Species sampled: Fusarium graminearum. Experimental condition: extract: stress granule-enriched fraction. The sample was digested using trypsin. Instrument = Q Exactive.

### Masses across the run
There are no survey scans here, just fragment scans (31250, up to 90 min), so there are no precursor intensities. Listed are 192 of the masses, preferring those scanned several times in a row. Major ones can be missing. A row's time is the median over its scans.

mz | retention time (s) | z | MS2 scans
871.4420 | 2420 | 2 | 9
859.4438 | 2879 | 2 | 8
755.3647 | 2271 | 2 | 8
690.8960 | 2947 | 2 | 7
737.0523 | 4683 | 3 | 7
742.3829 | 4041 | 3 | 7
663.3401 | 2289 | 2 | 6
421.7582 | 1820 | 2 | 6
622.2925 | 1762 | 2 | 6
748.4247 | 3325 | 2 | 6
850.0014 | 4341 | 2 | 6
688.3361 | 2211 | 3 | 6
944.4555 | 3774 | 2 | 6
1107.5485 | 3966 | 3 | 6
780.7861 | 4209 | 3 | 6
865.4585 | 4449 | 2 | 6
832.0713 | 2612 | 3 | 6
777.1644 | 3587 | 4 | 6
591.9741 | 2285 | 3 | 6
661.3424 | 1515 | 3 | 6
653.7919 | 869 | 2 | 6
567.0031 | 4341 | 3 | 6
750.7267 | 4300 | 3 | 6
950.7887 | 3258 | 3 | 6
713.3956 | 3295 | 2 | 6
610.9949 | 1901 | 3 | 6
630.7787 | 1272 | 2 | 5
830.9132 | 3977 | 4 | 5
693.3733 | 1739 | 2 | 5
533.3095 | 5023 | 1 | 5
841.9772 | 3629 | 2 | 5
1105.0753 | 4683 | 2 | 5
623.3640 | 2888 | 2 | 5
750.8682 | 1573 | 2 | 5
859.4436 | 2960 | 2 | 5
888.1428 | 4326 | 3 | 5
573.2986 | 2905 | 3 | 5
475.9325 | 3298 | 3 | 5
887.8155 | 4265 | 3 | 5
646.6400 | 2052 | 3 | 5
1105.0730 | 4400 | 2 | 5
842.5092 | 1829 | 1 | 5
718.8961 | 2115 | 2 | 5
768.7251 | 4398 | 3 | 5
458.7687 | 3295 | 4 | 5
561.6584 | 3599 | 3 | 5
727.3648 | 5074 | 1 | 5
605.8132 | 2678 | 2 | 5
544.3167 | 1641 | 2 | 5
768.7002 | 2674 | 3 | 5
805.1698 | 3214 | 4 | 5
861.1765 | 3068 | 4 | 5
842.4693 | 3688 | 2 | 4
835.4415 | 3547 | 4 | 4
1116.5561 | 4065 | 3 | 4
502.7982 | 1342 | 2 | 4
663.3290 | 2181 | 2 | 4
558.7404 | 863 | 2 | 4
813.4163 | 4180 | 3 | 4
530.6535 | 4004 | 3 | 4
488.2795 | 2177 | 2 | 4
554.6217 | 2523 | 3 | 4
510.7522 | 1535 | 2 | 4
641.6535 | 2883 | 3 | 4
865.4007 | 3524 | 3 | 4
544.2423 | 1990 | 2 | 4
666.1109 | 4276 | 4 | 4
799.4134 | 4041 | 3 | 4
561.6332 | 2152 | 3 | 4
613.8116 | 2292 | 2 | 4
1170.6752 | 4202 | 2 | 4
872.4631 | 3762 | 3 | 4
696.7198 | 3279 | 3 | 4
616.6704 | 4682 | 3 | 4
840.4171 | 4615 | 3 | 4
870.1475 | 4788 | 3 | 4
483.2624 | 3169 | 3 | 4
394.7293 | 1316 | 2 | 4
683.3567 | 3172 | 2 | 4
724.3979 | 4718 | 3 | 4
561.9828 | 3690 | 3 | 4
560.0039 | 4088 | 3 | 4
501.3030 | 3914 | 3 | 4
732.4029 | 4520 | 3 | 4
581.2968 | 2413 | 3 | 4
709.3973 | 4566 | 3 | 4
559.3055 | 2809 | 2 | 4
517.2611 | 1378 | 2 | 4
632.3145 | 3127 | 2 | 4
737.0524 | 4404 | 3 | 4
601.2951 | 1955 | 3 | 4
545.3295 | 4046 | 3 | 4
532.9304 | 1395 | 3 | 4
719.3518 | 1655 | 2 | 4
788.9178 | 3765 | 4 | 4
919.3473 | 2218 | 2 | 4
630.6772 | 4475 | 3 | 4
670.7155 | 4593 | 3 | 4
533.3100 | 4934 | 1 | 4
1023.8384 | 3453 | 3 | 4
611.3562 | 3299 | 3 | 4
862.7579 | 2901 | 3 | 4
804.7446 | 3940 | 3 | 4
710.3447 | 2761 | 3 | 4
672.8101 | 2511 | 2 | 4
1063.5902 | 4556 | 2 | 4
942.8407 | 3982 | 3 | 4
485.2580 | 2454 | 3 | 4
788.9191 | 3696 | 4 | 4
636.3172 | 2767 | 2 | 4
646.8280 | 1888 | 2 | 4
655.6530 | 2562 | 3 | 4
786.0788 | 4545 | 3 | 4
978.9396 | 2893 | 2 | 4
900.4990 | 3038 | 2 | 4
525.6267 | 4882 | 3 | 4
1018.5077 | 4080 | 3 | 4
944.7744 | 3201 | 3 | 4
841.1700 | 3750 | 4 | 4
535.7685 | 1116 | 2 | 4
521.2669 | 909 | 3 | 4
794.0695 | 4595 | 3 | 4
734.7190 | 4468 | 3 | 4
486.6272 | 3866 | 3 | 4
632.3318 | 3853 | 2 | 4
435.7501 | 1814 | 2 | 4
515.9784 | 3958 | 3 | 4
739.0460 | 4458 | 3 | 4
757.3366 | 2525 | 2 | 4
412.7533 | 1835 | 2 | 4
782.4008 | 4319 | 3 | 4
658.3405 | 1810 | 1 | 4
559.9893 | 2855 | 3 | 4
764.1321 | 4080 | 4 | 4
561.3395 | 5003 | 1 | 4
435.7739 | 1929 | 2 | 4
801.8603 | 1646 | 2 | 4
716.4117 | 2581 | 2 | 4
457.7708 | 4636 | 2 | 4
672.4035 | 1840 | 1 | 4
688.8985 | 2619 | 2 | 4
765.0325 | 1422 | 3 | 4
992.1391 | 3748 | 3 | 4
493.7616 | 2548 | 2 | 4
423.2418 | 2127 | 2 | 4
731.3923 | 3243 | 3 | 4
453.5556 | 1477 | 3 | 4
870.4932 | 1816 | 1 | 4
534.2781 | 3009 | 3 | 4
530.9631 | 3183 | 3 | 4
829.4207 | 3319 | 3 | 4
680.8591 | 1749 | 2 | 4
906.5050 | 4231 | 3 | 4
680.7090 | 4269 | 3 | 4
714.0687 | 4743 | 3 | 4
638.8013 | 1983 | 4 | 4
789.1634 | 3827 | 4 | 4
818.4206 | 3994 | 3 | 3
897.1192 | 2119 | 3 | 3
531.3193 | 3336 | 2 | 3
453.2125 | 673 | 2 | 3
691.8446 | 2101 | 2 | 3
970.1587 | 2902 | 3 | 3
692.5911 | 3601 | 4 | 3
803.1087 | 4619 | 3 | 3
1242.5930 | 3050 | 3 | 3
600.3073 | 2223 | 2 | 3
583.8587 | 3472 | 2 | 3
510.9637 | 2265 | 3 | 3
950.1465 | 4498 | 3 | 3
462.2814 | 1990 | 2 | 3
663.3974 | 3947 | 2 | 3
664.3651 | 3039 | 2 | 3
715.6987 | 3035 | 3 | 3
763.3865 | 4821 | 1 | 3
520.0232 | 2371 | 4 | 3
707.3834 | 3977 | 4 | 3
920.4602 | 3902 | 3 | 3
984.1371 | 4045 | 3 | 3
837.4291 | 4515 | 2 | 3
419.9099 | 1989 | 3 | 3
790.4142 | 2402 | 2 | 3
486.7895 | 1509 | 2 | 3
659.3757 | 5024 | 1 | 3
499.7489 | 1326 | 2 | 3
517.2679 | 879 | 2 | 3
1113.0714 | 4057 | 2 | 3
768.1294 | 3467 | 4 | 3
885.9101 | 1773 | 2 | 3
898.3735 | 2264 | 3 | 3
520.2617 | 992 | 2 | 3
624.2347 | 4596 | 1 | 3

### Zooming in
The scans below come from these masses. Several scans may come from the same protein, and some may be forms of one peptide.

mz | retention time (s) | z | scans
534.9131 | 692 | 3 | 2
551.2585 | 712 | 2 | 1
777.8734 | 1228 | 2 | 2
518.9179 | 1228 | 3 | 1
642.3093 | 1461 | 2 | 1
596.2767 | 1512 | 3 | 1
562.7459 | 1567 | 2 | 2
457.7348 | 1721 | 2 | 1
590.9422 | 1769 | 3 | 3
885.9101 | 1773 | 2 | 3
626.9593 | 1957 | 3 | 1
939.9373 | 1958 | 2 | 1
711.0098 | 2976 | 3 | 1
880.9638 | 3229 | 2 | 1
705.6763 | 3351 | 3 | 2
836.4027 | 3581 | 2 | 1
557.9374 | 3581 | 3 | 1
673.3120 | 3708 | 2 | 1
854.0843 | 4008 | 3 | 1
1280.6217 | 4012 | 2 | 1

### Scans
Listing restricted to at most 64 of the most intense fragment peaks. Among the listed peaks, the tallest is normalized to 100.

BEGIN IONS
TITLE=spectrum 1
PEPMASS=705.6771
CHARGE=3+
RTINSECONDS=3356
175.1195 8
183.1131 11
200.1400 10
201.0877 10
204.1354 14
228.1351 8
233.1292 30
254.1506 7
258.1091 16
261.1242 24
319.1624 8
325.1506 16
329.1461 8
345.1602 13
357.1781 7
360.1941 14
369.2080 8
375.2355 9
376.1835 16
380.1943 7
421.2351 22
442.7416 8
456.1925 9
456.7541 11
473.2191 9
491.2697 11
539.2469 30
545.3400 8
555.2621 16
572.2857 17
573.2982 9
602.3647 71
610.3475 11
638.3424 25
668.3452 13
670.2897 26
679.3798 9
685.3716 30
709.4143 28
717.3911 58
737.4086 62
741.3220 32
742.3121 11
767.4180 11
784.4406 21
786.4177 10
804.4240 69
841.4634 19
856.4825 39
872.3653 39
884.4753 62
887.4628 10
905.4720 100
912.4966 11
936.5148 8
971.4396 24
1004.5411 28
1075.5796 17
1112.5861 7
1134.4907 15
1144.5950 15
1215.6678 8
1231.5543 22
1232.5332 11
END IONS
Peptide matches: {"NNRPGVVFPYVMAMYGDGK": "99%"}
Source protein: L-type lectin-like domain-containing protein (FUG_LOCUS122116, A0A4U9F543, Gibberella zeae)
Fragment matches: y2 204.1354 | internal PGV 254.1506 | y5-H2O^2+ 261.1242 | y3 319.1624 | internal PYV 360.1941 | b7^2+ 369.2080 | y4 376.1835 | b8^2+ 442.7416 | b9^2+ 491.2697 | y5 539.2469 | a6 610.3475 | b6 638.3424 | y6 670.2897 | a7 709.4143 | b7 737.4086 | y7 741.3220 | a8 856.4825 | y8 872.3653 | b8 884.4753 | y9 971.4396 | y10 1134.4907 | b10 1144.5950 | y11 1231.5543
Likely also present: QVNMVLVGAEAVTSNGGIISR [z=3] - y1 175.1195 | b2 228.1351 | y3 375.2355 | b4 473.2191 | y5 545.3400 | b5 572.2857 | y6 602.3647 | b6 685.3716 | b7 784.4406 | b8 841.4634 | b9 912.4966 | b11 1112.5861

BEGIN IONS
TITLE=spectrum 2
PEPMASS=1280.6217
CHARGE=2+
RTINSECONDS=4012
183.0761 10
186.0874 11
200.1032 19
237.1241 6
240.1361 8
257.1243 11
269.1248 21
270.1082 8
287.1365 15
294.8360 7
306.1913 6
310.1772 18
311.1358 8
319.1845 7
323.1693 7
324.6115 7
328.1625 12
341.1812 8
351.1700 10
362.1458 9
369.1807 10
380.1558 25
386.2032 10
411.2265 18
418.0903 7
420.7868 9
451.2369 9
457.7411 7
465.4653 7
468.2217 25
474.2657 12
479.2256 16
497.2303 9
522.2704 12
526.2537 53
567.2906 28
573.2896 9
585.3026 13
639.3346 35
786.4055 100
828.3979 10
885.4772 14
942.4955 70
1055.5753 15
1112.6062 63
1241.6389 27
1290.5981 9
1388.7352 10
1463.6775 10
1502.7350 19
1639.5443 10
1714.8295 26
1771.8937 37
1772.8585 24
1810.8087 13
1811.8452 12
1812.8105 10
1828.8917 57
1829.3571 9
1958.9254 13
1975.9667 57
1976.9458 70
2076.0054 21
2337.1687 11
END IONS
Peptide matches: {"AQQGTVFGGPDNFEGLGVFIDTYK": "99%"}
Source protein: L-type lectin-like domain-containing protein (FUG_LOCUS122116, A0A4U9F543, Gibberella zeae)
Fragment matches: b2-NH3 183.0761 | internal QG 186.0874 | b2 200.1032 | internal QQ 257.1243 | internal QGT-H2O 269.1248 | internal GPD 270.1082 | internal QGT 287.1365 | y2 310.1772 | b3-NH3 311.1358 | b3 328.1625 | internal QGTV 386.2032 | y3 411.2265 | b5-H2O 468.2217 | y4 526.2537 | b6-H2O 567.2906 | b6 585.3026 | y5 639.3346 | y6 786.4055 | b9-H2O 828.3979 | y7 885.4772 | y8 942.4955 | y9 1055.5753 | y10 1112.6062 | y11 1241.6389 | y12 1388.7352 | y13 1502.7350 | y15 1714.8295 | y17-NH3 1811.8452 | y17 1828.8917 | y18-NH3 1958.9254 | y18 1975.9667

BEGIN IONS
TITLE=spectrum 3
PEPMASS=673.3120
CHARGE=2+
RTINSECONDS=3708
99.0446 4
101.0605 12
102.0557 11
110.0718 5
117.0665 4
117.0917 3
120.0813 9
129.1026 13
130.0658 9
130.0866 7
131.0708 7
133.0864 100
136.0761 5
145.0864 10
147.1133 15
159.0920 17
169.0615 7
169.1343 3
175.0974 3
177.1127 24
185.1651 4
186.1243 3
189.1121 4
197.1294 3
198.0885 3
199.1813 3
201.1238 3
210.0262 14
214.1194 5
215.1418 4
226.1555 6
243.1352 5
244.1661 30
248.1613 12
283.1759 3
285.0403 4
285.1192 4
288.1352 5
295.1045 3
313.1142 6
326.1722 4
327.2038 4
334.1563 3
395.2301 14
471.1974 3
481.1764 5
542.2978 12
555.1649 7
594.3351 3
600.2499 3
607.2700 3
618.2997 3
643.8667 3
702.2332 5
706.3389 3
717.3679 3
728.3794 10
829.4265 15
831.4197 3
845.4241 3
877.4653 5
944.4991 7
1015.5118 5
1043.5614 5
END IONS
Peptide matches: {"EGGSWTWFFTK": "99%"}
Source protein: L-type lectin-like domain-containing protein (FUG_LOCUS122116, A0A4U9F543, Gibberella zeae)
Fragment matches: a1 102.0557 | immonium F 120.0813 | y1-H2O 129.1026 | y1-NH3 130.0866 | y1 147.1133 | immonium W 159.0920 | b2-H2O 169.0615 | y2 248.1613 | b4-H2O 313.1142 | y3 395.2301 | y4 542.2978 | y5 728.3794 | y6 829.4265 | y7 1015.5118

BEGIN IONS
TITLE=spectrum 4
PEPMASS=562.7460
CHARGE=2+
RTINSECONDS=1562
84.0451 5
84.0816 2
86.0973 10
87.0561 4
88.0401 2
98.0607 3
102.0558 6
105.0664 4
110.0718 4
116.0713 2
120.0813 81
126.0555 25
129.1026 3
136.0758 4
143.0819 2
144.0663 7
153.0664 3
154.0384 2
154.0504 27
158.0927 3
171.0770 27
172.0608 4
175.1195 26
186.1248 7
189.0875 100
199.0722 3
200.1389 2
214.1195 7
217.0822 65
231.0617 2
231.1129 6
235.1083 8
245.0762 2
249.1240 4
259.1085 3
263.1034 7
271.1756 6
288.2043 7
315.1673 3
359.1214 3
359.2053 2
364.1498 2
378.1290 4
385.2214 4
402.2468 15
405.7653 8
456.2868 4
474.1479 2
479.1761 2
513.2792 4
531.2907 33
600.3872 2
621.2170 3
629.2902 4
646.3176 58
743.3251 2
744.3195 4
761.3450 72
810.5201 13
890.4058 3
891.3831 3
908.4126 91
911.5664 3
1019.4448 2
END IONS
Peptide matches: {"SEFDDENIR": "99%"}
Source protein: L-type lectin-like domain-containing protein (FUG_LOCUS122116, A0A4U9F543, Gibberella zeae)
Fragment matches: immonium E-H2O 84.0451 | immonium L/I 86.0973 | immonium N 87.0561 | immonium D 88.0401 | immonium E 102.0558 | immonium F 120.0813 | y1-NH3 158.0927 | y1 175.1195 | a2 189.0875 | b2-H2O 199.0722 | b2 217.0822 | internal DD 231.0617 | internal FD-CO 235.1083 | internal DE 245.0762 | internal FD 263.1034 | y2-NH3 271.1756 | y2 288.2043 | internal DEN 359.1214 | b3 364.1498 | internal FDD 378.1290 | y3-NH3 385.2214 | y3 402.2468 | internal DDEN 474.1479 | b4 479.1761 | y4-H2O 513.2792 | y4 531.2907 | y5-NH3 629.2902 | y5 646.3176 | y6-NH3 744.3195 | y6 761.3450 | y7-H2O 890.4058 | y7-NH3 891.3831 | y7 908.4126 | y8-H2O 1019.4448

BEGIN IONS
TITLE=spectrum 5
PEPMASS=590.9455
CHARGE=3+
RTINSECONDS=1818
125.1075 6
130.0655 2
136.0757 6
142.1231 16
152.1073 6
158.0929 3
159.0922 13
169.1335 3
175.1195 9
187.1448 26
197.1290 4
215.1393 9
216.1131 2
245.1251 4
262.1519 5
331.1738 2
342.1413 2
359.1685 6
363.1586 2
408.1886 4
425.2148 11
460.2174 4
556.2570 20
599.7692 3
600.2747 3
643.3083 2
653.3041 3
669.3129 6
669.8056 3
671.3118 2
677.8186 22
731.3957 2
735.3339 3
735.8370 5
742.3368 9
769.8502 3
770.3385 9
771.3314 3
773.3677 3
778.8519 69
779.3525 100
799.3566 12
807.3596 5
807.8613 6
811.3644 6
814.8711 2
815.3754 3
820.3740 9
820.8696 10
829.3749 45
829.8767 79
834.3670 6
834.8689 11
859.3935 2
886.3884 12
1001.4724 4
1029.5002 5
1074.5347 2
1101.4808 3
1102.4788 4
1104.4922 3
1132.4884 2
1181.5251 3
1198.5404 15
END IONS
Peptide matches: {"LTSDRPSQSGWMYSR": "99%"}
Source protein: L-type lectin-like domain-containing protein (FUG_LOCUS122116, A0A4U9F543, Gibberella zeae)
Fragment matches: immonium Y 136.0757 | y1-NH3 158.0929 | immonium W 159.0922 | y1 175.1195 | a2 187.1448 | b2-H2O 197.1290 | b2 215.1393 | y2-NH3 245.1251 | y2 262.1519 | internal SDR 359.1685 | y5-NH3^2+ 363.1586 | y3-NH3 408.1886 | y3 425.2148 | internal TSDR 460.2174 | y4 556.2570 | y10^2+ 599.7692 | y10^2+ iso1 600.2747 | y11-NH3^2+ 669.3129 | y11^2+ 677.8186 | y12^2+ 735.3339 | y5 742.3368 | y13-H2O^2+ 769.8502 | y13-NH3^2+ 770.3385 | y13^2+ 778.8519 | y13^2+ iso1 779.3525 | y6 799.3566 | y14-H2O^2+ 820.3740 | y14-NH3^2+ 820.8696 | y14^2+ 829.3749 | y14^2+ iso1 829.8767 | y7 886.3884 | b10 1029.5002 | y9 1101.4808 | y10 1198.5404

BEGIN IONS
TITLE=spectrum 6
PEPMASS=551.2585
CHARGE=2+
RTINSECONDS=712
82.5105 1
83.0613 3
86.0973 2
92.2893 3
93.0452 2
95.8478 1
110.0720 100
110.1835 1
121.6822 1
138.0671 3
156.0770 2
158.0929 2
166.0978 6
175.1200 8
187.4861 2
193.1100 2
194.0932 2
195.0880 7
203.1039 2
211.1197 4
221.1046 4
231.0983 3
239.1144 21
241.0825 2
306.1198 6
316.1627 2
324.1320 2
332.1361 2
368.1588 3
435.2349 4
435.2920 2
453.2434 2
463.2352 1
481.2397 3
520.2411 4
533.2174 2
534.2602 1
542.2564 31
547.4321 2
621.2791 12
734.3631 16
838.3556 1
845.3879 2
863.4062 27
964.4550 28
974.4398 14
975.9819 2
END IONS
Peptide matches: {"HTELAGC[Carbamidomethyl]SAR": "99%"}
Source protein: L-type lectin-like domain-containing protein (FUG_LOCUS122116, A0A4U9F543, Gibberella zeae)
Fragment matches: immonium L/I 86.0973 | immonium H 110.0720 | y1-NH3 158.0929 | y1 175.1200 | internal TE-CO 203.1039 | a2 211.1197 | b2-H2O 221.1046 | internal TE 231.0983 | b2 239.1144 | y3-NH3 316.1627 | b3 368.1588 | a4 453.2434 | b4-H2O 463.2352 | b4 481.2397 | y5-NH3 533.2174 | precursor-H2O^2+ 542.2564 | y6 621.2791 | y7 734.3631 | b8-H2O 838.3556 | y8-H2O 845.3879 | y8 863.4062 | y9 964.4550

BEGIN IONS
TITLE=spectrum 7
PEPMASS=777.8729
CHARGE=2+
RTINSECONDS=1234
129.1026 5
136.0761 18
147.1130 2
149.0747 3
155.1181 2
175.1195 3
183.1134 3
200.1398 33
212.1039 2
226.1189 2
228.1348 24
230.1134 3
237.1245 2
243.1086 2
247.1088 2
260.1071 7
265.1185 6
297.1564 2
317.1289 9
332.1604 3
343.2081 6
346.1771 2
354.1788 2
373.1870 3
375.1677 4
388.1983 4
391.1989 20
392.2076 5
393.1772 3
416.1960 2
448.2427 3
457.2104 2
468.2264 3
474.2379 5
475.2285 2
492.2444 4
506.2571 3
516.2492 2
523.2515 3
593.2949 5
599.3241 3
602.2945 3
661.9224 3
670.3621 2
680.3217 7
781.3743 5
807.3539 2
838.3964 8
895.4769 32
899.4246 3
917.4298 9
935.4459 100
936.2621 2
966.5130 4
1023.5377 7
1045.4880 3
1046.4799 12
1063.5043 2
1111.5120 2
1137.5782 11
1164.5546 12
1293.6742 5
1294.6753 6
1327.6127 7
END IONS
Peptide matches: {"NLYTQPGTSSNTGSK": "99%"}
Source protein: L-type lectin-like domain-containing protein (FUG_LOCUS122116, A0A4U9F543, Gibberella zeae)
Fragment matches: y1-H2O 129.1026 | immonium Y 136.0761 | y1 147.1130 | a2 200.1398 | internal TQ-H2O 212.1039 | internal QP 226.1189 | b2 228.1348 | internal TQ 230.1134 | internal YT-CO 237.1245 | internal YT-H2O 247.1088 | internal YT 265.1185 | b3-H2O 373.1870 | internal YTQ-H2O 375.1677 | b3 391.1989 | internal YTQ 393.1772 | y10^2+ 468.2264 | b4-H2O 474.2379 | b4 492.2444 | y5 506.2571 | y11-H2O^2+ 523.2515 | y6 593.2949 | b5-H2O 602.2945 | y7 680.3217 | y8 781.3743 | y9 838.3964 | y10-H2O 917.4298 | y10 935.4459 | y11-H2O 1045.4880 | y11-NH3 1046.4799 | y11 1063.5043 | y12 1164.5546 | y13 1327.6127

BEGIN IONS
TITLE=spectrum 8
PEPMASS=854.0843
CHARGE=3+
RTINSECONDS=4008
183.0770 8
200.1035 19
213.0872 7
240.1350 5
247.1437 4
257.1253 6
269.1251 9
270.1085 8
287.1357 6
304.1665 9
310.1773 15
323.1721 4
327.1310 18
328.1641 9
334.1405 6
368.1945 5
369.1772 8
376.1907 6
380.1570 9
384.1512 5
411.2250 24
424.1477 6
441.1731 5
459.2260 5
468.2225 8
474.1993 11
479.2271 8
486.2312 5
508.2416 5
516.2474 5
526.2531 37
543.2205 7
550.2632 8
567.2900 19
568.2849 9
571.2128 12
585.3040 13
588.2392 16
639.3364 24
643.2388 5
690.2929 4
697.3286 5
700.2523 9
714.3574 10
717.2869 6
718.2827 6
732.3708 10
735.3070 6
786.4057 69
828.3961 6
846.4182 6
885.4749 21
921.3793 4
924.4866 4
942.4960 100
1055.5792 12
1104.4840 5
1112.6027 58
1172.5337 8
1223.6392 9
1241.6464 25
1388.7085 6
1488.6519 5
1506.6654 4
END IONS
The same neutral mass as scan 2, at another charge and at about the same time. Shared peaks include that scan's y5, y6, y7, y8, y9, y10, y11 and y12.
Peptide matches: {"AQQGTVFGGPDNFEGLGVFIDTYK": "99%"}
Source protein: L-type lectin-like domain-containing protein (FUG_LOCUS122116, A0A4U9F543, Gibberella zeae)
Fragment matches: b2-NH3 183.0770 | b2 200.1035 | internal PD 213.0872 | internal VF 247.1437 | internal QQ 257.1253 | internal QGT-H2O 269.1251 | internal GPD 270.1085 | internal QGT 287.1357 | internal VFG 304.1665 | y2 310.1773 | internal PDN 327.1310 | b3 328.1641 | internal FEG 334.1405 | internal FID 376.1907 | internal GPDN 384.1512 | y3 411.2250 | b5-H2O 468.2225 | internal PDNF 474.1993 | b5 486.2312 | y4-H2O 508.2416 | y4 526.2531 | b6-H2O 567.2900 | b6 585.3040 | y5 639.3364 | b7-H2O 714.3574 | b7 732.3708 | y6 786.4057 | b9-H2O 828.3961 | b9 846.4182 | y7 885.4749 | y8-H2O 924.4866 | y8 942.4960 | y9 1055.5792 | y10 1112.6027 | b12 1172.5337 | y11-H2O 1223.6392 | y11 1241.6464 | y12 1388.7085 | b15-NH3 1488.6519

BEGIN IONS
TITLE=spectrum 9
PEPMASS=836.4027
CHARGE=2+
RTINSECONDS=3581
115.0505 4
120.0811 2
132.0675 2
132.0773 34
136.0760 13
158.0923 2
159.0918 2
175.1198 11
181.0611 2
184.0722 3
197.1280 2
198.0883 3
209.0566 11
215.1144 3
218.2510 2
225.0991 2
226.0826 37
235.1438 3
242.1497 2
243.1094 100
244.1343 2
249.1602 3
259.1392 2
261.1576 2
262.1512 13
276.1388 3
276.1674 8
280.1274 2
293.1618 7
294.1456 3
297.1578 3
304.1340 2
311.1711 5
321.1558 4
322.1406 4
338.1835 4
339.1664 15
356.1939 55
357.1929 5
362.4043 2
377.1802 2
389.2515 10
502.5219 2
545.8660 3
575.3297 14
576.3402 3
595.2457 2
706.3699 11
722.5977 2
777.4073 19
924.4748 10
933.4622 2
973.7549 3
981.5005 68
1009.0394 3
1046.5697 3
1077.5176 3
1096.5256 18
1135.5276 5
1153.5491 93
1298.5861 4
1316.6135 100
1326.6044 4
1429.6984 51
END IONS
Peptide matches: {"NQLYGDGFAMWITR": "99%"}
Source protein: L-type lectin-like domain-containing protein (FUG_LOCUS122116, A0A4U9F543, Gibberella zeae)
Fragment matches: immonium F 120.0811 | immonium Y 136.0760 | y1-NH3 158.0923 | immonium W 159.0918 | y1 175.1198 | a2 215.1144 | b2-H2O 225.0991 | b2-NH3 226.0826 | internal QL 242.1497 | b2 243.1094 | y2-NH3 259.1392 | y2 276.1674 | b3-H2O 338.1835 | b3-NH3 339.1664 | b3 356.1939 | y3 389.2515 | y4 575.3297 | y5 706.3699 | y6 777.4073 | y7 924.4748 | y8 981.5005 | y9 1096.5256 | y10 1153.5491 | y11 1316.6135 | y12 1429.6984

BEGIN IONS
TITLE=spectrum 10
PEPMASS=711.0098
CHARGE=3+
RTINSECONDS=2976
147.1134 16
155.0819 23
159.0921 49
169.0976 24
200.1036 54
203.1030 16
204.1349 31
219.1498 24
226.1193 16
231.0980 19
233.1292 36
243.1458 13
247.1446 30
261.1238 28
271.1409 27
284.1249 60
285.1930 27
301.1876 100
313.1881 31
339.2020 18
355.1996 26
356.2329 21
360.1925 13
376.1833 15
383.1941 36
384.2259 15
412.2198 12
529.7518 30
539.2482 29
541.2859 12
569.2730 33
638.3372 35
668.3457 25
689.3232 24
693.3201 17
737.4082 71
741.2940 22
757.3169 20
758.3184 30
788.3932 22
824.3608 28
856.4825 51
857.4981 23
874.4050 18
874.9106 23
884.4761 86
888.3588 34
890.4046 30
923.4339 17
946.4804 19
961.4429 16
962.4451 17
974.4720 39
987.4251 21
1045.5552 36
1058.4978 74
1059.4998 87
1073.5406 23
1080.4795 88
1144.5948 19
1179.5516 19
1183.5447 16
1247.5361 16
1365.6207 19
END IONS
Relative to scan 1, the neutral mass is about 16.00 Da heavier. Shared peaks include scan 1's b6, b7, b8, b10, y2, y4 and y5. Shifted by that mass: that scan's y7 to 757.3169, y8 to 888.3588, y9 to 987.4251, y11 to 1247.5361.
Peptide matches: {"NNRPGVVFPYVMAM[Oxidation]YGDGK": "95%"}
Source protein: L-type lectin-like domain-containing protein (FUG_LOCUS122116, A0A4U9F543, Gibberella zeae)
Fragment matches: y1 147.1134 | y2 204.1349 | y5-H2O^2+ 261.1238 | internal PYV 360.1925 | y4 376.1833 | y5 539.2482 | b6 638.3372 | y7-CH4SO 693.3201 | b7 737.4082 | y7 757.3169 | y8-CH4SO 824.3608 | a8 856.4825 | b8 884.4761 | y8 888.3588 | y9-CH4SO 923.4339 | y9 987.4251 | b10 1144.5948 | y11-CH4SO 1183.5447 | y11 1247.5361

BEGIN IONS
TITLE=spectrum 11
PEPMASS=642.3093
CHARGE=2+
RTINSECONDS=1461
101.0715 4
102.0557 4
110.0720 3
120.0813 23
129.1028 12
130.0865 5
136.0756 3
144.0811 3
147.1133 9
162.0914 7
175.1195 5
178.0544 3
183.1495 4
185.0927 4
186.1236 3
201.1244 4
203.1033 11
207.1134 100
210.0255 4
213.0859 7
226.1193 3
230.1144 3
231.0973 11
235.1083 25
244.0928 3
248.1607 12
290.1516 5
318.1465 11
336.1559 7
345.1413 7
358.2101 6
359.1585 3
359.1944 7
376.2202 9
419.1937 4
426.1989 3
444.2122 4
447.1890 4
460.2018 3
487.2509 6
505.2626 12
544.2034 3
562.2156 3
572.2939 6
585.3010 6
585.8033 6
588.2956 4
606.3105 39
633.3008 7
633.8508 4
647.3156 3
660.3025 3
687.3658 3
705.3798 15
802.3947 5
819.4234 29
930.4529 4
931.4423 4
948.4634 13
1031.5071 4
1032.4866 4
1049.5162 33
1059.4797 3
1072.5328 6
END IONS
Peptide matches: {"SFTENVTEQTK": "99%"}
Source protein: L-type lectin-like domain-containing protein (FUG_LOCUS122116, A0A4U9F543, Gibberella zeae)
Fragment matches: immonium Q 101.0715 | immonium E 102.0557 | immonium F 120.0813 | y1-H2O 129.1028 | y1-NH3 130.0865 | y1 147.1133 | internal VT 201.1244 | internal TE-CO 203.1033 | a2 207.1134 | internal TE-H2O 213.0859 | internal QT 230.1144 | internal TE 231.0973 | b2 235.1083 | internal EN 244.0928 | y2 248.1607 | b3-H2O 318.1465 | b3 336.1559 | internal TEN 345.1413 | y3-H2O 358.2101 | internal TEQ 359.1585 | y3-NH3 359.1944 | y3 376.2202 | internal TENV 444.2122 | b4-H2O 447.1890 | internal TEQT 460.2018 | y4-H2O 487.2509 | y4 505.2626 | b5-NH3 562.2156 | y5-H2O 588.2956 | y5 606.3105 | precursor-H2O^2+ 633.3008 | b6-H2O 660.3025 | y6-H2O 687.3658 | y6 705.3798 | y7-NH3 802.3947 | y7 819.4234 | y8-H2O 930.4529 | y8-NH3 931.4423 | y8 948.4634 | y9-H2O 1031.5071 | y9-NH3 1032.4866 | y9 1049.5162

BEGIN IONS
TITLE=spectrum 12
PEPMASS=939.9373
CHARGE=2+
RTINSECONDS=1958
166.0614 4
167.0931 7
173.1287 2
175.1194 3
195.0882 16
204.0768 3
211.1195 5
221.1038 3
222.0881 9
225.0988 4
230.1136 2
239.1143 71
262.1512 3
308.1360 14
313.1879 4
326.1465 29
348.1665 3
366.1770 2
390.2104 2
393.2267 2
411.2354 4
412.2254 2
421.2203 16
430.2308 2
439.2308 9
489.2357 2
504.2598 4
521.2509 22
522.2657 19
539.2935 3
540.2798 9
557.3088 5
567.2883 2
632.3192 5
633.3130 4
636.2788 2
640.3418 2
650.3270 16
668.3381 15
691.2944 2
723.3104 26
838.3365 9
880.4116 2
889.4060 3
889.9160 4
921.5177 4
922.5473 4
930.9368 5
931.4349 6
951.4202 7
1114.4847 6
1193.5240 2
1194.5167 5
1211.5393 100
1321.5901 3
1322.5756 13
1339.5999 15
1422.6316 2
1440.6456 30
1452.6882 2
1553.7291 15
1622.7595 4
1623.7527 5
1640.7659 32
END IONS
Peptide matches: {"THSLTQPYLDSDMQSR": "99%"}
Source protein: a variant or close relative of L-type lectin-like domain-containing protein (FUG_LOCUS122116, A0A4U9F543, Gibberella zeae)
Fragment matches: y1 175.1194 | a2 211.1195 | b2-H2O 221.1038 | internal HS 225.0988 | internal TQ 230.1136 | b2 239.1143 | y2 262.1512 | b3-H2O 308.1360 | b3 326.1465 | y3 390.2104 | a4 411.2354 | b4-H2O 421.2203 | internal SLTQ 430.2308 | b4 439.2308 | internal PYLD 489.2357 | y4 521.2509 | b5-H2O 522.2657 | b5 540.2798 | y5 636.2788 | a6 640.3418 | b6-H2O 650.3270 | b6 668.3381 | internal PYLDSD 691.2944 | y6 723.3104 | y7 838.3365 | y15-H2O^2+ 880.4116 | y15^2+ 889.4060 | precursor-H2O^2+ 930.9368 | precursor-H2O^2+ iso1 931.4349 | y8 951.4202 | y9 1114.4847 | y10-H2O 1193.5240 | y10-NH3 1194.5167 | y10 1211.5393 | y11-H2O 1321.5901 | y11-NH3 1322.5756 | y11 1339.5999 | y12-H2O 1422.6316 | y12 1440.6456 | y13 1553.7291 | y14-H2O 1622.7595 | y14-H2O iso1 1623.7527 | y14 1640.7659

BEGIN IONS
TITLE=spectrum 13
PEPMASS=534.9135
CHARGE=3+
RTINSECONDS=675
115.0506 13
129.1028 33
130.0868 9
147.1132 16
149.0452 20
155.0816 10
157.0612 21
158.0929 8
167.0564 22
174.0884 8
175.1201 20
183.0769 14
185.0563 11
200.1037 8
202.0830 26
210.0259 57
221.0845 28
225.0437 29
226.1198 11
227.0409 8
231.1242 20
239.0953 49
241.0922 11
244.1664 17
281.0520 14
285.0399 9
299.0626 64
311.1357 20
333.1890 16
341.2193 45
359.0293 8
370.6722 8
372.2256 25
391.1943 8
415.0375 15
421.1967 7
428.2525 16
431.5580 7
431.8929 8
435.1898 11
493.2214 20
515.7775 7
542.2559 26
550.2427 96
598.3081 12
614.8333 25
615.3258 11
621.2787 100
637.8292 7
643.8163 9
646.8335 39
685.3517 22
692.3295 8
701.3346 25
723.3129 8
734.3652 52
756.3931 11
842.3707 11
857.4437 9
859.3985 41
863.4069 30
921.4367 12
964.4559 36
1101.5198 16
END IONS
Compared with scan 6, the neutral mass is about 501.22 Da heavier. Shared peaks include scan 6's y1, y6, y7, y8 and y9.
Peptide matches: {"SNDGKHTELAGC[Carbamidomethyl]SAR": "99%"}
Source protein: L-type lectin-like domain-containing protein (FUG_LOCUS122116, A0A4U9F543, Gibberella zeae)
Fragment matches: y1-NH3 158.0929 | a2 174.0884 | y1 175.1201 | b2-NH3 185.0563 | b2 202.0830 | y3 333.1890 | b7^2+ 370.6722 | b8^2+ 435.1898 | y4 493.2214 | y10-H2O^2+ 542.2559 | y5 550.2427 | y6 621.2787 | y12^2+ 643.8163 | y13-H2O^2+ 692.3295 | y13^2+ 701.3346 | b7-NH3 723.3129 | y7 734.3652 | y8 863.4069 | y9 964.4559 | y10 1101.5198

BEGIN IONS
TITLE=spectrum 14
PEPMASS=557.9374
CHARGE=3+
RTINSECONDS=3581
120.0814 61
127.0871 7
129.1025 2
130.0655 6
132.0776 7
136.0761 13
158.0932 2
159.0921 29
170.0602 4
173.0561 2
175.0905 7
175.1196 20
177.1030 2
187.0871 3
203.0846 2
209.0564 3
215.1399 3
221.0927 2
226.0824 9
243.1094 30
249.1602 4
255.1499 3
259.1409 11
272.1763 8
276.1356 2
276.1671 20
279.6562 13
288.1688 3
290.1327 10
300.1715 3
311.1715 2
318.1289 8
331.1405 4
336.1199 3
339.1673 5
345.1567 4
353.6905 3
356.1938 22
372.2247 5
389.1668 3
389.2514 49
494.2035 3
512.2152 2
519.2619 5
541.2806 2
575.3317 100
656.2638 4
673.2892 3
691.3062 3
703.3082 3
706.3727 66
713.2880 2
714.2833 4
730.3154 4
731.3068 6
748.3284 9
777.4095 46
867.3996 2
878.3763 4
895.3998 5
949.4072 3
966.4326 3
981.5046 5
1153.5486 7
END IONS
Same neutral mass as scan 9, at another charge and at about the same time. The peaks in common include scan 9's y1, y2, y3, y4, y5, y6, y8 and y10.
Peptide matches: {"NQLYGDGFAMWITR": "99%"}
Source protein: L-type lectin-like domain-containing protein (FUG_LOCUS122116, A0A4U9F543, Gibberella zeae)
Fragment matches: immonium F 120.0814 | immonium Y 136.0761 | y1-NH3 158.0932 | immonium W 159.0921 | internal GD 173.0561 | internal AM-CO 175.0905 | y1 175.1196 | internal AM 203.0846 | internal IT 215.1399 | internal YG 221.0927 | b2-NH3 226.0824 | b2 243.1094 | y2-NH3 259.1409 | internal WI-CO 272.1763 | internal GFA 276.1356 | y2 276.1671 | y4-NH3^2+ 279.6562 | y4^2+ 288.1688 | internal MW-CO 290.1327 | internal WI 300.1715 | internal MW 318.1289 | internal YGD 336.1199 | b3-NH3 339.1673 | y5^2+ 353.6905 | b3 356.1938 | y3-NH3 372.2247 | internal AMW 389.1668 | y3 389.2514 | b4 519.2619 | y4 575.3317 | b6-H2O 673.2892 | b6 691.3062 | y5 706.3727 | b7-H2O 730.3154 | b7-NH3 731.3068 | b7 748.3284 | y6 777.4095 | a8 867.3996 | b8-NH3 878.3763 | b8 895.3998 | b9-NH3 949.4072 | b9 966.4326 | y8 981.5046 | y10 1153.5486

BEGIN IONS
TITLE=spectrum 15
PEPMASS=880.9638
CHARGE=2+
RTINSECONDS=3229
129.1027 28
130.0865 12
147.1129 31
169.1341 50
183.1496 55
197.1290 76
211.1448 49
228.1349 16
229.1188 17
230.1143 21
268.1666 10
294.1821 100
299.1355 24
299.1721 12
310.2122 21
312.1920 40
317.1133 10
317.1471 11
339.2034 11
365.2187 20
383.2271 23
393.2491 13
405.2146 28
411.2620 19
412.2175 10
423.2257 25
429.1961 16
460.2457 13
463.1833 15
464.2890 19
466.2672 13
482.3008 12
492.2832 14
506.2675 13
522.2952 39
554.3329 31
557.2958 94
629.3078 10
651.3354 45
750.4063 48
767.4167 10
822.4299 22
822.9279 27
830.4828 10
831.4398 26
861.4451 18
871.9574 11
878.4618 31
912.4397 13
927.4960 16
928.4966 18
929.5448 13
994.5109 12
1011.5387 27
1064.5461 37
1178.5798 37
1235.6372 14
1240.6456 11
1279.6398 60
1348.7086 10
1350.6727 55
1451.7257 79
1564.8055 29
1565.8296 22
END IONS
Peptide matches: {"VPLTATNWQVEVEFK": "99%"}
Source protein: L-type lectin-like domain-containing protein (FUG_LOCUS122116, A0A4U9F543, Gibberella zeae)
Fragment matches: y1-H2O 129.1027 | y1-NH3 130.0865 | y1 147.1129 | a2 169.1341 | internal PL-CO 183.1496 | b2 197.1290 | internal PL 211.1448 | internal QV 228.1349 | internal VE 229.1188 | y2 294.1821 | b3 310.2122 | internal PLT 312.1920 | b4-H2O 393.2491 | y3-H2O 405.2146 | b4 411.2620 | y3 423.2257 | b5-H2O 464.2890 | b5 482.3008 | y4 522.2952 | y5 651.3354 | y6 750.4063 | y14-H2O^2+ 822.4299 | y14-NH3^2+ 822.9279 | y14^2+ 831.4398 | y7-NH3 861.4451 | precursor-H2O^2+ 871.9574 | y7 878.4618 | b9-NH3 994.5109 | b9 1011.5387 | y8 1064.5461 | y9 1178.5798 | y10 1279.6398 | y11 1350.6727 | y12 1451.7257 | y13 1564.8055

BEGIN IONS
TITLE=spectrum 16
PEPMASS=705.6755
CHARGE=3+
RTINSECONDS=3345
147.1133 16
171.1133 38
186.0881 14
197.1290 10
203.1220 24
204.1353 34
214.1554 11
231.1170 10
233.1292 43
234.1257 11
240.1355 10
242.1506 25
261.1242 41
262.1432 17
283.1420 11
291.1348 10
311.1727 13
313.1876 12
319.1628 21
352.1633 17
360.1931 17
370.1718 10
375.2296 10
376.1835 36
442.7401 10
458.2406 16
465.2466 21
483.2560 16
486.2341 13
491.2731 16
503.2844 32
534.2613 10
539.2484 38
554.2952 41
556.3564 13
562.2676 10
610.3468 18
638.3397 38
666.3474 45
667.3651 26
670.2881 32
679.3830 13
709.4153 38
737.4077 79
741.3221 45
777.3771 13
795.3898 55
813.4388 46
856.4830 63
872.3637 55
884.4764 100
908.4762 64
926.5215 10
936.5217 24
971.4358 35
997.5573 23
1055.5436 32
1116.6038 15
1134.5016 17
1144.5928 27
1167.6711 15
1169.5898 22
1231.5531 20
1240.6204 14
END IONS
Same precursor as scan 1 and at about the same time. The peaks in common include scan 1's y4, y5, y6, y7, y8, y9, y10 and y11.
Peptide matches: {"NNRPGVVFPYVMAMYGDGK": "99%"}
Source protein: L-type lectin-like domain-containing protein (FUG_LOCUS122116, A0A4U9F543, Gibberella zeae)
Fragment matches: y1 147.1133 | y2 204.1353 | y5-H2O^2+ 261.1242 | y3 319.1628 | internal PYV 360.1931 | y4 376.1835 | b8^2+ 442.7401 | b9^2+ 491.2731 | y5 539.2484 | internal PYVMA 562.2676 | a6 610.3468 | b6 638.3397 | y6 670.2881 | a7 709.4153 | b7 737.4077 | y7 741.3221 | a8 856.4830 | y8 872.3637 | b8 884.4764 | y9 971.4358 | a10 1116.6038 | y10 1134.5016 | b10 1144.5928 | y11 1231.5531

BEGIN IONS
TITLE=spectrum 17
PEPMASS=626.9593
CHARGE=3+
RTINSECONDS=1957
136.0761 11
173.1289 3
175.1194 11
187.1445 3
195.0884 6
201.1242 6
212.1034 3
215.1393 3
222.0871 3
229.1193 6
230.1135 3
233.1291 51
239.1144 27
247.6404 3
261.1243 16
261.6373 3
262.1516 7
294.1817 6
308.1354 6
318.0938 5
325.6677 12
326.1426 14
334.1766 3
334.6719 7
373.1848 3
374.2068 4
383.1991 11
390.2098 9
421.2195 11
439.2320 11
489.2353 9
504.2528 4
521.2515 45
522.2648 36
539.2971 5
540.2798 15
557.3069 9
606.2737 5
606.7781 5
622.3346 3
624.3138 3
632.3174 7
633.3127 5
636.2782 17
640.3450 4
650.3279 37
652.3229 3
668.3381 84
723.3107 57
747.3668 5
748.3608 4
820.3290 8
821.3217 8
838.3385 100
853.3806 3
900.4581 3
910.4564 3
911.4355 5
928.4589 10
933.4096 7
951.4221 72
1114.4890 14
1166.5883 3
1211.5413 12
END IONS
Same neutral mass as scan 12, at another charge and at about the same time. Shared peaks include that scan's y3, y4, y5, y6, y7, y8, y9 and y10.
Peptide matches: {"THSLTQPYLDSDMQSR": "99%"}
Source protein: a variant or close relative of L-type lectin-like domain-containing protein (FUG_LOCUS122116, A0A4U9F543, Gibberella zeae)
Fragment matches: immonium Y 136.0761 | internal SL-CO 173.1289 | y1 175.1194 | internal LT-CO 187.1445 | internal SL 201.1242 | internal TQ-H2O 212.1034 | internal LT 215.1393 | internal LD 229.1193 | internal TQ 230.1135 | internal PY-CO 233.1291 | b2 239.1144 | internal PY 261.1243 | b5-H2O^2+ 261.6373 | y2 262.1516 | b3-H2O 308.1354 | internal DSD 318.0938 | b6-H2O^2+ 325.6677 | b6^2+ 334.6719 | y3-NH3 373.1848 | internal PYL 374.2068 | b7^2+ 383.1991 | y3 390.2098 | b4-H2O 421.2195 | b4 439.2320 | internal PYLD 489.2353 | y4 521.2515 | b5-H2O 522.2648 | b5 540.2798 | y10^2+ 606.2737 | y10^2+ iso1 606.7781 | y5 636.2782 | a6 640.3450 | b6-H2O 650.3279 | b6 668.3381 | y6 723.3107 | b7-NH3 748.3608 | y7-H2O 820.3290 | y7 838.3385 | a8 900.4581 | b8-NH3 911.4355 | b8 928.4589 | y8-H2O 933.4096 | y8 951.4221 | y9 1114.4890 | y10 1211.5413

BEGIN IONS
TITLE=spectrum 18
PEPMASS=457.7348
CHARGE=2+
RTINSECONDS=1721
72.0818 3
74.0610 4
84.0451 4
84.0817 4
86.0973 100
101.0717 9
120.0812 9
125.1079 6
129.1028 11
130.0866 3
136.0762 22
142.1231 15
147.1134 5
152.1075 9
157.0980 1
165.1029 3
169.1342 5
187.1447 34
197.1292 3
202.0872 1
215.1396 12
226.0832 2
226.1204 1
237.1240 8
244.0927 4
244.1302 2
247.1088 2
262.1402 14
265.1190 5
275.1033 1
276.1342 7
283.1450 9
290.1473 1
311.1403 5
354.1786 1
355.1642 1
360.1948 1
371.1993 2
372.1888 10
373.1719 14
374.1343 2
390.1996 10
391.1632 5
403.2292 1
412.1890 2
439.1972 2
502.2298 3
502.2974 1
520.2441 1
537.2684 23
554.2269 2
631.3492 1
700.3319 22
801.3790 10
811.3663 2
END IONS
Peptide matches: {"LTYFQDK": "99%"}
Source protein: L-type lectin-like domain-containing protein (FUG_LOCUS122116, A0A4U9F543, Gibberella zeae)
Fragment matches: immonium T 74.0610 | immonium Q-NH3 84.0451 | immonium K-NH3 84.0817 | immonium L/I 86.0973 | immonium Q 101.0717 | immonium F 120.0812 | y1-H2O 129.1028 | y1-NH3 130.0866 | immonium Y 136.0762 | y1 147.1134 | a2 187.1447 | b2-H2O 197.1292 | b2 215.1396 | internal TY-CO 237.1240 | internal QD 244.0927 | y2-H2O 244.1302 | internal TY-H2O 247.1088 | y2 262.1402 | internal TY 265.1190 | internal FQ 276.1342 | internal YF-CO 283.1450 | internal YF 311.1403 | b3-H2O 360.1948 | y3-H2O 372.1888 | y3-NH3 373.1719 | y3 390.1996 | internal FQD 391.1632 | internal TYF 412.1890 | internal YFQ 439.1972 | y4-NH3 520.2441 | y4 537.2684 | internal YFQD 554.2269 | y5 700.3319 | y6 801.3790

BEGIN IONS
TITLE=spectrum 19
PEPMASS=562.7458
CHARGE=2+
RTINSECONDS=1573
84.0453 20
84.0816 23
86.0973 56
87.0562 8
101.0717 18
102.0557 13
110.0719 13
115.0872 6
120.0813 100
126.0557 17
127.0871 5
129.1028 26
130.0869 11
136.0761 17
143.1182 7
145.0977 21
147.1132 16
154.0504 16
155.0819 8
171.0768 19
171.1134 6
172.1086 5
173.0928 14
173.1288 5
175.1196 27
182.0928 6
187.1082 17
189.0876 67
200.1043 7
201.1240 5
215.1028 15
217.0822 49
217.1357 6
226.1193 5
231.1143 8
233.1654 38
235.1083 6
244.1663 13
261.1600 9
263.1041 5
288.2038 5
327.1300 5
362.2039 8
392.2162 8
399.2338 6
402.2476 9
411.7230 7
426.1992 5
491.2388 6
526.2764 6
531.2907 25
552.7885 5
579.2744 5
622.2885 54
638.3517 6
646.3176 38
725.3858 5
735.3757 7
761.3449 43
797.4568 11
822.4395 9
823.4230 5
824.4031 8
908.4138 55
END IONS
The same precursor as scan 4 and at about the same time. Shared peaks include that scan's b2, y1, y2, y3, y4, y5, y6 and y7.
Peptide matches: {"SEFDDENIR": "99%"}
Source protein: L-type lectin-like domain-containing protein (FUG_LOCUS122116, A0A4U9F543, Gibberella zeae)
Fragment matches: immonium E-H2O 84.0453 | immonium L/I 86.0973 | immonium N 87.0562 | immonium E 102.0557 | immonium F 120.0813 | y1 175.1196 | a2 189.0876 | b2 217.0822 | internal FD-CO 235.1083 | internal FD 263.1041 | y2 288.2038 | y3 402.2476 | y4 531.2907 | y5 646.3176 | y6 761.3449 | y7 908.4138

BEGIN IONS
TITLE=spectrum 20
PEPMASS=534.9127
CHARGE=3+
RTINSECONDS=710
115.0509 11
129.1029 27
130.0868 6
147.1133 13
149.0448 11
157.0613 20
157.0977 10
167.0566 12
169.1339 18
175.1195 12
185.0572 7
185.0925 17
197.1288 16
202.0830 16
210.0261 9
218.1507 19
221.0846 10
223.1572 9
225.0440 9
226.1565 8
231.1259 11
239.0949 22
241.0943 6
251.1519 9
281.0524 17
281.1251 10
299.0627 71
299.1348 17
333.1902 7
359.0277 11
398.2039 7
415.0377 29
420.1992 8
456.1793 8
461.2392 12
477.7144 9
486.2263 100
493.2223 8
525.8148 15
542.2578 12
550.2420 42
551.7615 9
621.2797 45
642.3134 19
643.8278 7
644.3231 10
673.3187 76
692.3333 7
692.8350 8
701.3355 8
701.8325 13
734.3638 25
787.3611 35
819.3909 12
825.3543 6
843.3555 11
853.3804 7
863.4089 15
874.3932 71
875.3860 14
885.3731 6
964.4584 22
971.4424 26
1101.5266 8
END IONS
The same precursor as scan 13. Recurring here: scan 13's y5, y6, y7, y8, y9, y10, y12^2+ and y13^2+.
Peptide matches: {"SNDGKHTELAGC[Carbamidomethyl]SAR": "99%"}
Source protein: L-type lectin-like domain-containing protein (FUG_LOCUS122116, A0A4U9F543, Gibberella zeae)
Fragment matches: y1 175.1195 | b2-NH3 185.0572 | b2 202.0830 | y3 333.1902 | y4 493.2223 | y10-H2O^2+ 542.2578 | y5 550.2420 | y6 621.2797 | y12^2+ 643.8278 | y13-H2O^2+ 692.3333 | y13-H2O^2+ iso1 692.8350 | y13^2+ 701.3355 | y13^2+ iso1 701.8325 | y7 734.3638 | y8 863.4089 | y9 964.4584 | y10 1101.5266
Likely also present: VPSNPDNEAK [z=2] - y1 147.1133 | b2 197.1288 | y2 218.1507 | b4 398.2039 | y4 461.2392 | y6 673.3187 | y7 787.3611 | y8 874.3932 | y9 971.4424

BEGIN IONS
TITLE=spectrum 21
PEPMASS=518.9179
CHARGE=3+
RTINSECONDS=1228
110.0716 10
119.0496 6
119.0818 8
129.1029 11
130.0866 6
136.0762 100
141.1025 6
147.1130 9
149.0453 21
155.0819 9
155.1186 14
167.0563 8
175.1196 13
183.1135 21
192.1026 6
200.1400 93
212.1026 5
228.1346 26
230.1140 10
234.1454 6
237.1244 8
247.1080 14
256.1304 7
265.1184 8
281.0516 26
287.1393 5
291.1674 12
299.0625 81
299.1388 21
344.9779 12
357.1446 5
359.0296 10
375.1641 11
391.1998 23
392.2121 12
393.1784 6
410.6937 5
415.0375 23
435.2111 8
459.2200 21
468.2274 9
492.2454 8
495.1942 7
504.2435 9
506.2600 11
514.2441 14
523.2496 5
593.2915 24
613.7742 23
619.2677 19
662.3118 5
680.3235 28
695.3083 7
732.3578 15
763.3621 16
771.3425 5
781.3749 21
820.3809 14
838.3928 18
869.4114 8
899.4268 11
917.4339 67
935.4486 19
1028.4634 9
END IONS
Same neutral mass as scan 7, in a different charge state and at about the same time. Shared peaks include that scan's y1, y5, y6, y7, y8, y9, y10 and y10^2+.
Peptide matches: {"NLYTQPGTSSNTGSK": "99%"}
Source protein: L-type lectin-like domain-containing protein (FUG_LOCUS122116, A0A4U9F543, Gibberella zeae)
Fragment matches: y1-H2O 129.1029 | y1-NH3 130.0866 | immonium Y 136.0762 | y1 147.1130 | internal PG 155.0819 | a2 200.1400 | internal TQ-H2O 212.1026 | b2 228.1346 | internal TQ 230.1140 | y2 234.1454 | internal YT-CO 237.1244 | internal YT-H2O 247.1080 | internal PGT 256.1304 | internal YT 265.1184 | y3 291.1674 | b3 391.1998 | y4 392.2121 | internal YTQ 393.1784 | y9-H2O^2+ 410.6937 | y10-H2O^2+ 459.2200 | y10^2+ 468.2274 | b4 492.2454 | y5 506.2600 | y11-H2O^2+ 523.2496 | y6 593.2915 | y7-H2O 662.3118 | y7 680.3235 | y8-H2O 763.3621 | y8 781.3749 | y9-H2O 820.3809 | y9 838.3928 | y10-H2O 917.4339 | y10 935.4486

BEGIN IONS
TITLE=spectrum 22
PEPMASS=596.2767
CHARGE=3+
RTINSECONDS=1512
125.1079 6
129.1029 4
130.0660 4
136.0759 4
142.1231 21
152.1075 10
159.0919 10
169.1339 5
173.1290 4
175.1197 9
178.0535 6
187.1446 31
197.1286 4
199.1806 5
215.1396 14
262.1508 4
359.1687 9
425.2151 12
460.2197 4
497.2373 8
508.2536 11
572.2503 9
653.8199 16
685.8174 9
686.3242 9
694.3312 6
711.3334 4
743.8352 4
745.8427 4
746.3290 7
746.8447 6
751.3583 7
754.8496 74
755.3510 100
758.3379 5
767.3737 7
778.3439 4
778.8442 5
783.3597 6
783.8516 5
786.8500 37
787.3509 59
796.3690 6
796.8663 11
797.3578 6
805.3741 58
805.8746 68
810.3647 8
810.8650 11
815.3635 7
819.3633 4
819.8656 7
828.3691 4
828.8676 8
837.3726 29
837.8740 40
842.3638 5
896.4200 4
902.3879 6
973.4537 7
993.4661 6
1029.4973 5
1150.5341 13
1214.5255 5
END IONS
Compared with scan 5, the neutral mass is about 15.99 Da heavier. Recurring here: that scan's b2, b10, y1, y2 and y3. Shifted by that mass, divided by the ion's charge: that scan's y4 to 572.2503, y5 to 758.3379, y7 to 902.3879, y10 to 1214.5255, y11^2+ to 685.8174.
Peptide matches: {"LTSDRPSQSGWM[Oxidation]YSR": "99%"}
Source protein: L-type lectin-like domain-containing protein (FUG_LOCUS122116, A0A4U9F543, Gibberella zeae)
Fragment matches: immonium Y 136.0759 | immonium W 159.0919 | y1 175.1197 | a2 187.1446 | b2-H2O 197.1286 | b2 215.1396 | y2 262.1508 | internal SDR 359.1687 | y3 425.2151 | internal TSDR 460.2197 | y4-CH4SO 508.2536 | y4 572.2503 | y11-CH4SO^2+ 653.8199 | y11^2+ 685.8174 | y11^2+ iso1 686.3242 | y5-CH4SO 694.3312 | y6-CH4SO 751.3583 | y13-CH4SO^2+ 754.8496 | y13-CH4SO^2+ iso1 755.3510 | y5 758.3379 | y13-NH3^2+ 778.3439 | y13-NH3^2+ iso1 778.8442 | y13^2+ 786.8500 | y13^2+ iso1 787.3509 | y14-CH4SO^2+ 805.3741 | y14-CH4SO^2+ iso1 805.8746 | y14-H2O^2+ 828.3691 | y14-NH3^2+ 828.8676 | y14^2+ 837.3726 | y14^2+ iso1 837.8740 | y7 902.3879 | b10 1029.4973 | y10-CH4SO 1150.5341 | y10 1214.5255

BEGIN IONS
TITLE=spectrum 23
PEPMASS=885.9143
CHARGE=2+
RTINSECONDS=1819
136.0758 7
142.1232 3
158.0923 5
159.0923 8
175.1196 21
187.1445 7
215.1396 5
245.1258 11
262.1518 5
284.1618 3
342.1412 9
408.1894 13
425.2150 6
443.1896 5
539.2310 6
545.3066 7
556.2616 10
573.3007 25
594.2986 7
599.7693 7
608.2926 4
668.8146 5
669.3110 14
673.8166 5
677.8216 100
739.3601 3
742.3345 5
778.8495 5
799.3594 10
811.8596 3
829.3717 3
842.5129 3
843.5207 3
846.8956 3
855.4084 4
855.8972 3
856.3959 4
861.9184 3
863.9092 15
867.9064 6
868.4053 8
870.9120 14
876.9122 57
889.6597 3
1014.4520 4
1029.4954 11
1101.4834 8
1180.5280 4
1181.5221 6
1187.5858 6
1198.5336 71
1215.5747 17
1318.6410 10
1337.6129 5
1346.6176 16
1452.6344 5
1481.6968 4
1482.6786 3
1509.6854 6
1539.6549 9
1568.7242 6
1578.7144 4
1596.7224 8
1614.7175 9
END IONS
Same neutral mass as scan 5, in a different charge state and at about the same time. Recurring here: that scan's y5, y6, y9, y10, y10^2+, y11^2+, y13^2+ and y14^2+.
Peptide matches: {"LTSDRPSQSGWMYSR": "99%"}
Source protein: L-type lectin-like domain-containing protein (FUG_LOCUS122116, A0A4U9F543, Gibberella zeae)
Fragment matches: immonium Y 136.0758 | y1-NH3 158.0923 | immonium W 159.0923 | y1 175.1196 | a2 187.1445 | b2 215.1396 | y2-NH3 245.1258 | y2 262.1518 | b3-H2O 284.1618 | y3-NH3 408.1894 | y3 425.2150 | y4-NH3 539.2310 | a5 545.3066 | y4 556.2616 | b5 573.3007 | y10^2+ 599.7693 | b11^2+ 608.2926 | y11-H2O^2+ 668.8146 | y11-NH3^2+ 669.3110 | b12^2+ 673.8166 | y11^2+ 677.8216 | y5 742.3345 | y13^2+ 778.8495 | y6 799.3594 | y14^2+ 829.3717 | precursor-H2O^2+ 876.9122 | y8 1014.4520 | b10 1029.4954 | y9 1101.4834 | y10-H2O 1180.5280 | y10-NH3 1181.5221 | a11 1187.5858 | y10 1198.5336 | b11 1215.5747 | y11-NH3 1337.6129 | b12 1346.6176 | y12-NH3 1452.6344 | a13 1481.6968 | b13 1509.6854 | y13-NH3 1539.6549 | a14 1568.7242 | b14-H2O 1578.7144 | b14 1596.7224

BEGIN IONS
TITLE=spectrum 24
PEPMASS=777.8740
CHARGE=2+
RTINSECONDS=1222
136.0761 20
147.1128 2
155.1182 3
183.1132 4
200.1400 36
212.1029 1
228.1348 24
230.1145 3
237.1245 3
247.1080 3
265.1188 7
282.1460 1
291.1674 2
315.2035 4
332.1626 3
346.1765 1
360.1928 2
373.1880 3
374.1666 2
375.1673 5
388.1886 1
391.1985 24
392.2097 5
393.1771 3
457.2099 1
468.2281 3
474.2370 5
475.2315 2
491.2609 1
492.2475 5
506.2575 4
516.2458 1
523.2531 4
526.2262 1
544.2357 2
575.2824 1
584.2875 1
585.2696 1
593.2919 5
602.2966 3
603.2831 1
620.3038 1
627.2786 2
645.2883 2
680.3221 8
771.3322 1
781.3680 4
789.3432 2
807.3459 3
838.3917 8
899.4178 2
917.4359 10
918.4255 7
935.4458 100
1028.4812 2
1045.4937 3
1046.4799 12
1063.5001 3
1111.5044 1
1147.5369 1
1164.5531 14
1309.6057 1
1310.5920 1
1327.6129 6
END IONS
The same neutral mass as scan 21, at another charge and at about the same time. Shared peaks include scan 21's y4, y5, y6, y7, y8, y9, y10 and y10^2+.
Peptide matches: {"NLYTQPGTSSNTGSK": "99%"}
Source protein: L-type lectin-like domain-containing protein (FUG_LOCUS122116, A0A4U9F543, Gibberella zeae)
Fragment matches: immonium Y 136.0761 | y1 147.1128 | a2 200.1400 | internal TQ-H2O 212.1029 | b2 228.1348 | internal TQ 230.1145 | internal YT-CO 237.1245 | internal YT-H2O 247.1080 | internal YT 265.1188 | y3 291.1674 | b3-H2O 373.1880 | b3-NH3 374.1666 | internal YTQ-H2O 375.1673 | b3 391.1985 | y4 392.2097 | internal YTQ 393.1771 | y10^2+ 468.2281 | b4-H2O 474.2370 | b4 492.2475 | y5 506.2575 | y11-H2O^2+ 523.2531 | internal PGTSSN 544.2357 | y6-H2O 575.2824 | y6 593.2919 | b5-H2O 602.2966 | b5-NH3 603.2831 | b5 620.3038 | y7 680.3221 | y8 781.3680 | y9 838.3917 | y10-H2O 917.4359 | y10-NH3 918.4255 | y10 935.4458 | y11-H2O 1045.4937 | y11-NH3 1046.4799 | y11 1063.5001 | y12-NH3 1147.5369 | y12 1164.5531 | y13-H2O 1309.6057 | y13-NH3 1310.5920 | y13 1327.6129

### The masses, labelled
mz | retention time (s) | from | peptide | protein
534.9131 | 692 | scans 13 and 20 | SNDGKHTELAGC[Carbamidomethyl]SAR | L-type lectin-like domain-containing protein (A0A4U9F543)
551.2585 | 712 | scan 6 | HTELAGC[Carbamidomethyl]SAR | L-type lectin-like domain-containing protein (A0A4U9F543)
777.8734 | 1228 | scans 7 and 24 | NLYTQPGTSSNTGSK | L-type lectin-like domain-containing protein (A0A4U9F543)
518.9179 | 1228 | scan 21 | NLYTQPGTSSNTGSK | L-type lectin-like domain-containing protein (A0A4U9F543)
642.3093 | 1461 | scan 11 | SFTENVTEQTK | L-type lectin-like domain-containing protein (A0A4U9F543)
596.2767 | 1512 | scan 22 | LTSDRPSQSGWM[Oxidation]YSR | L-type lectin-like domain-containing protein (A0A4U9F543)
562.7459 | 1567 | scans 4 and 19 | SEFDDENIR | L-type lectin-like domain-containing protein (A0A4U9F543)
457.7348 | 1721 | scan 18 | LTYFQDK | L-type lectin-like domain-containing protein (A0A4U9F543)
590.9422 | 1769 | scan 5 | LTSDRPSQSGWMYSR | L-type lectin-like domain-containing protein (A0A4U9F543)
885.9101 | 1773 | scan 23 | LTSDRPSQSGWMYSR | L-type lectin-like domain-containing protein (A0A4U9F543)
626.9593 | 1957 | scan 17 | THSLTQPYLDSDMQSR | a variant or close relative of L-type lectin-like domain-containing protein (A0A4U9F543)
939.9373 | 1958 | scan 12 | THSLTQPYLDSDMQSR | a variant or close relative of L-type lectin-like domain-containing protein (A0A4U9F543)
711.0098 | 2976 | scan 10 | NNRPGVVFPYVMAM[Oxidation]YGDGK | L-type lectin-like domain-containing protein (A0A4U9F543)
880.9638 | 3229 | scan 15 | VPLTATNWQVEVEFK | L-type lectin-like domain-containing protein (A0A4U9F543)
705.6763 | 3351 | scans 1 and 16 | NNRPGVVFPYVMAMYGDGK | L-type lectin-like domain-containing protein (A0A4U9F543)
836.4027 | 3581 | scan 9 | NQLYGDGFAMWITR | L-type lectin-like domain-containing protein (A0A4U9F543)
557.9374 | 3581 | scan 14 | NQLYGDGFAMWITR | L-type lectin-like domain-containing protein (A0A4U9F543)
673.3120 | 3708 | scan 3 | EGGSWTWFFTK | L-type lectin-like domain-containing protein (A0A4U9F543)
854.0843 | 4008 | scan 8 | AQQGTVFGGPDNFEGLGVFIDTYK | L-type lectin-like domain-containing protein (A0A4U9F543)
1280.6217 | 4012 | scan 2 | AQQGTVFGGPDNFEGLGVFIDTYK | L-type lectin-like domain-containing protein (A0A4U9F543)

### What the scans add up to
- Scans 1, 2, 3, 4, 5, 6, 7, 8, 9, 10, 11, 12, 13, 14, 15, 16, 17, 18, 19, 20, 21, 22, 23 and 24: 13 peptides of L-type lectin-like domain-containing protein (FUG_LOCUS122116, A0A4U9F543, Gibberella zeae) or of its close relatives.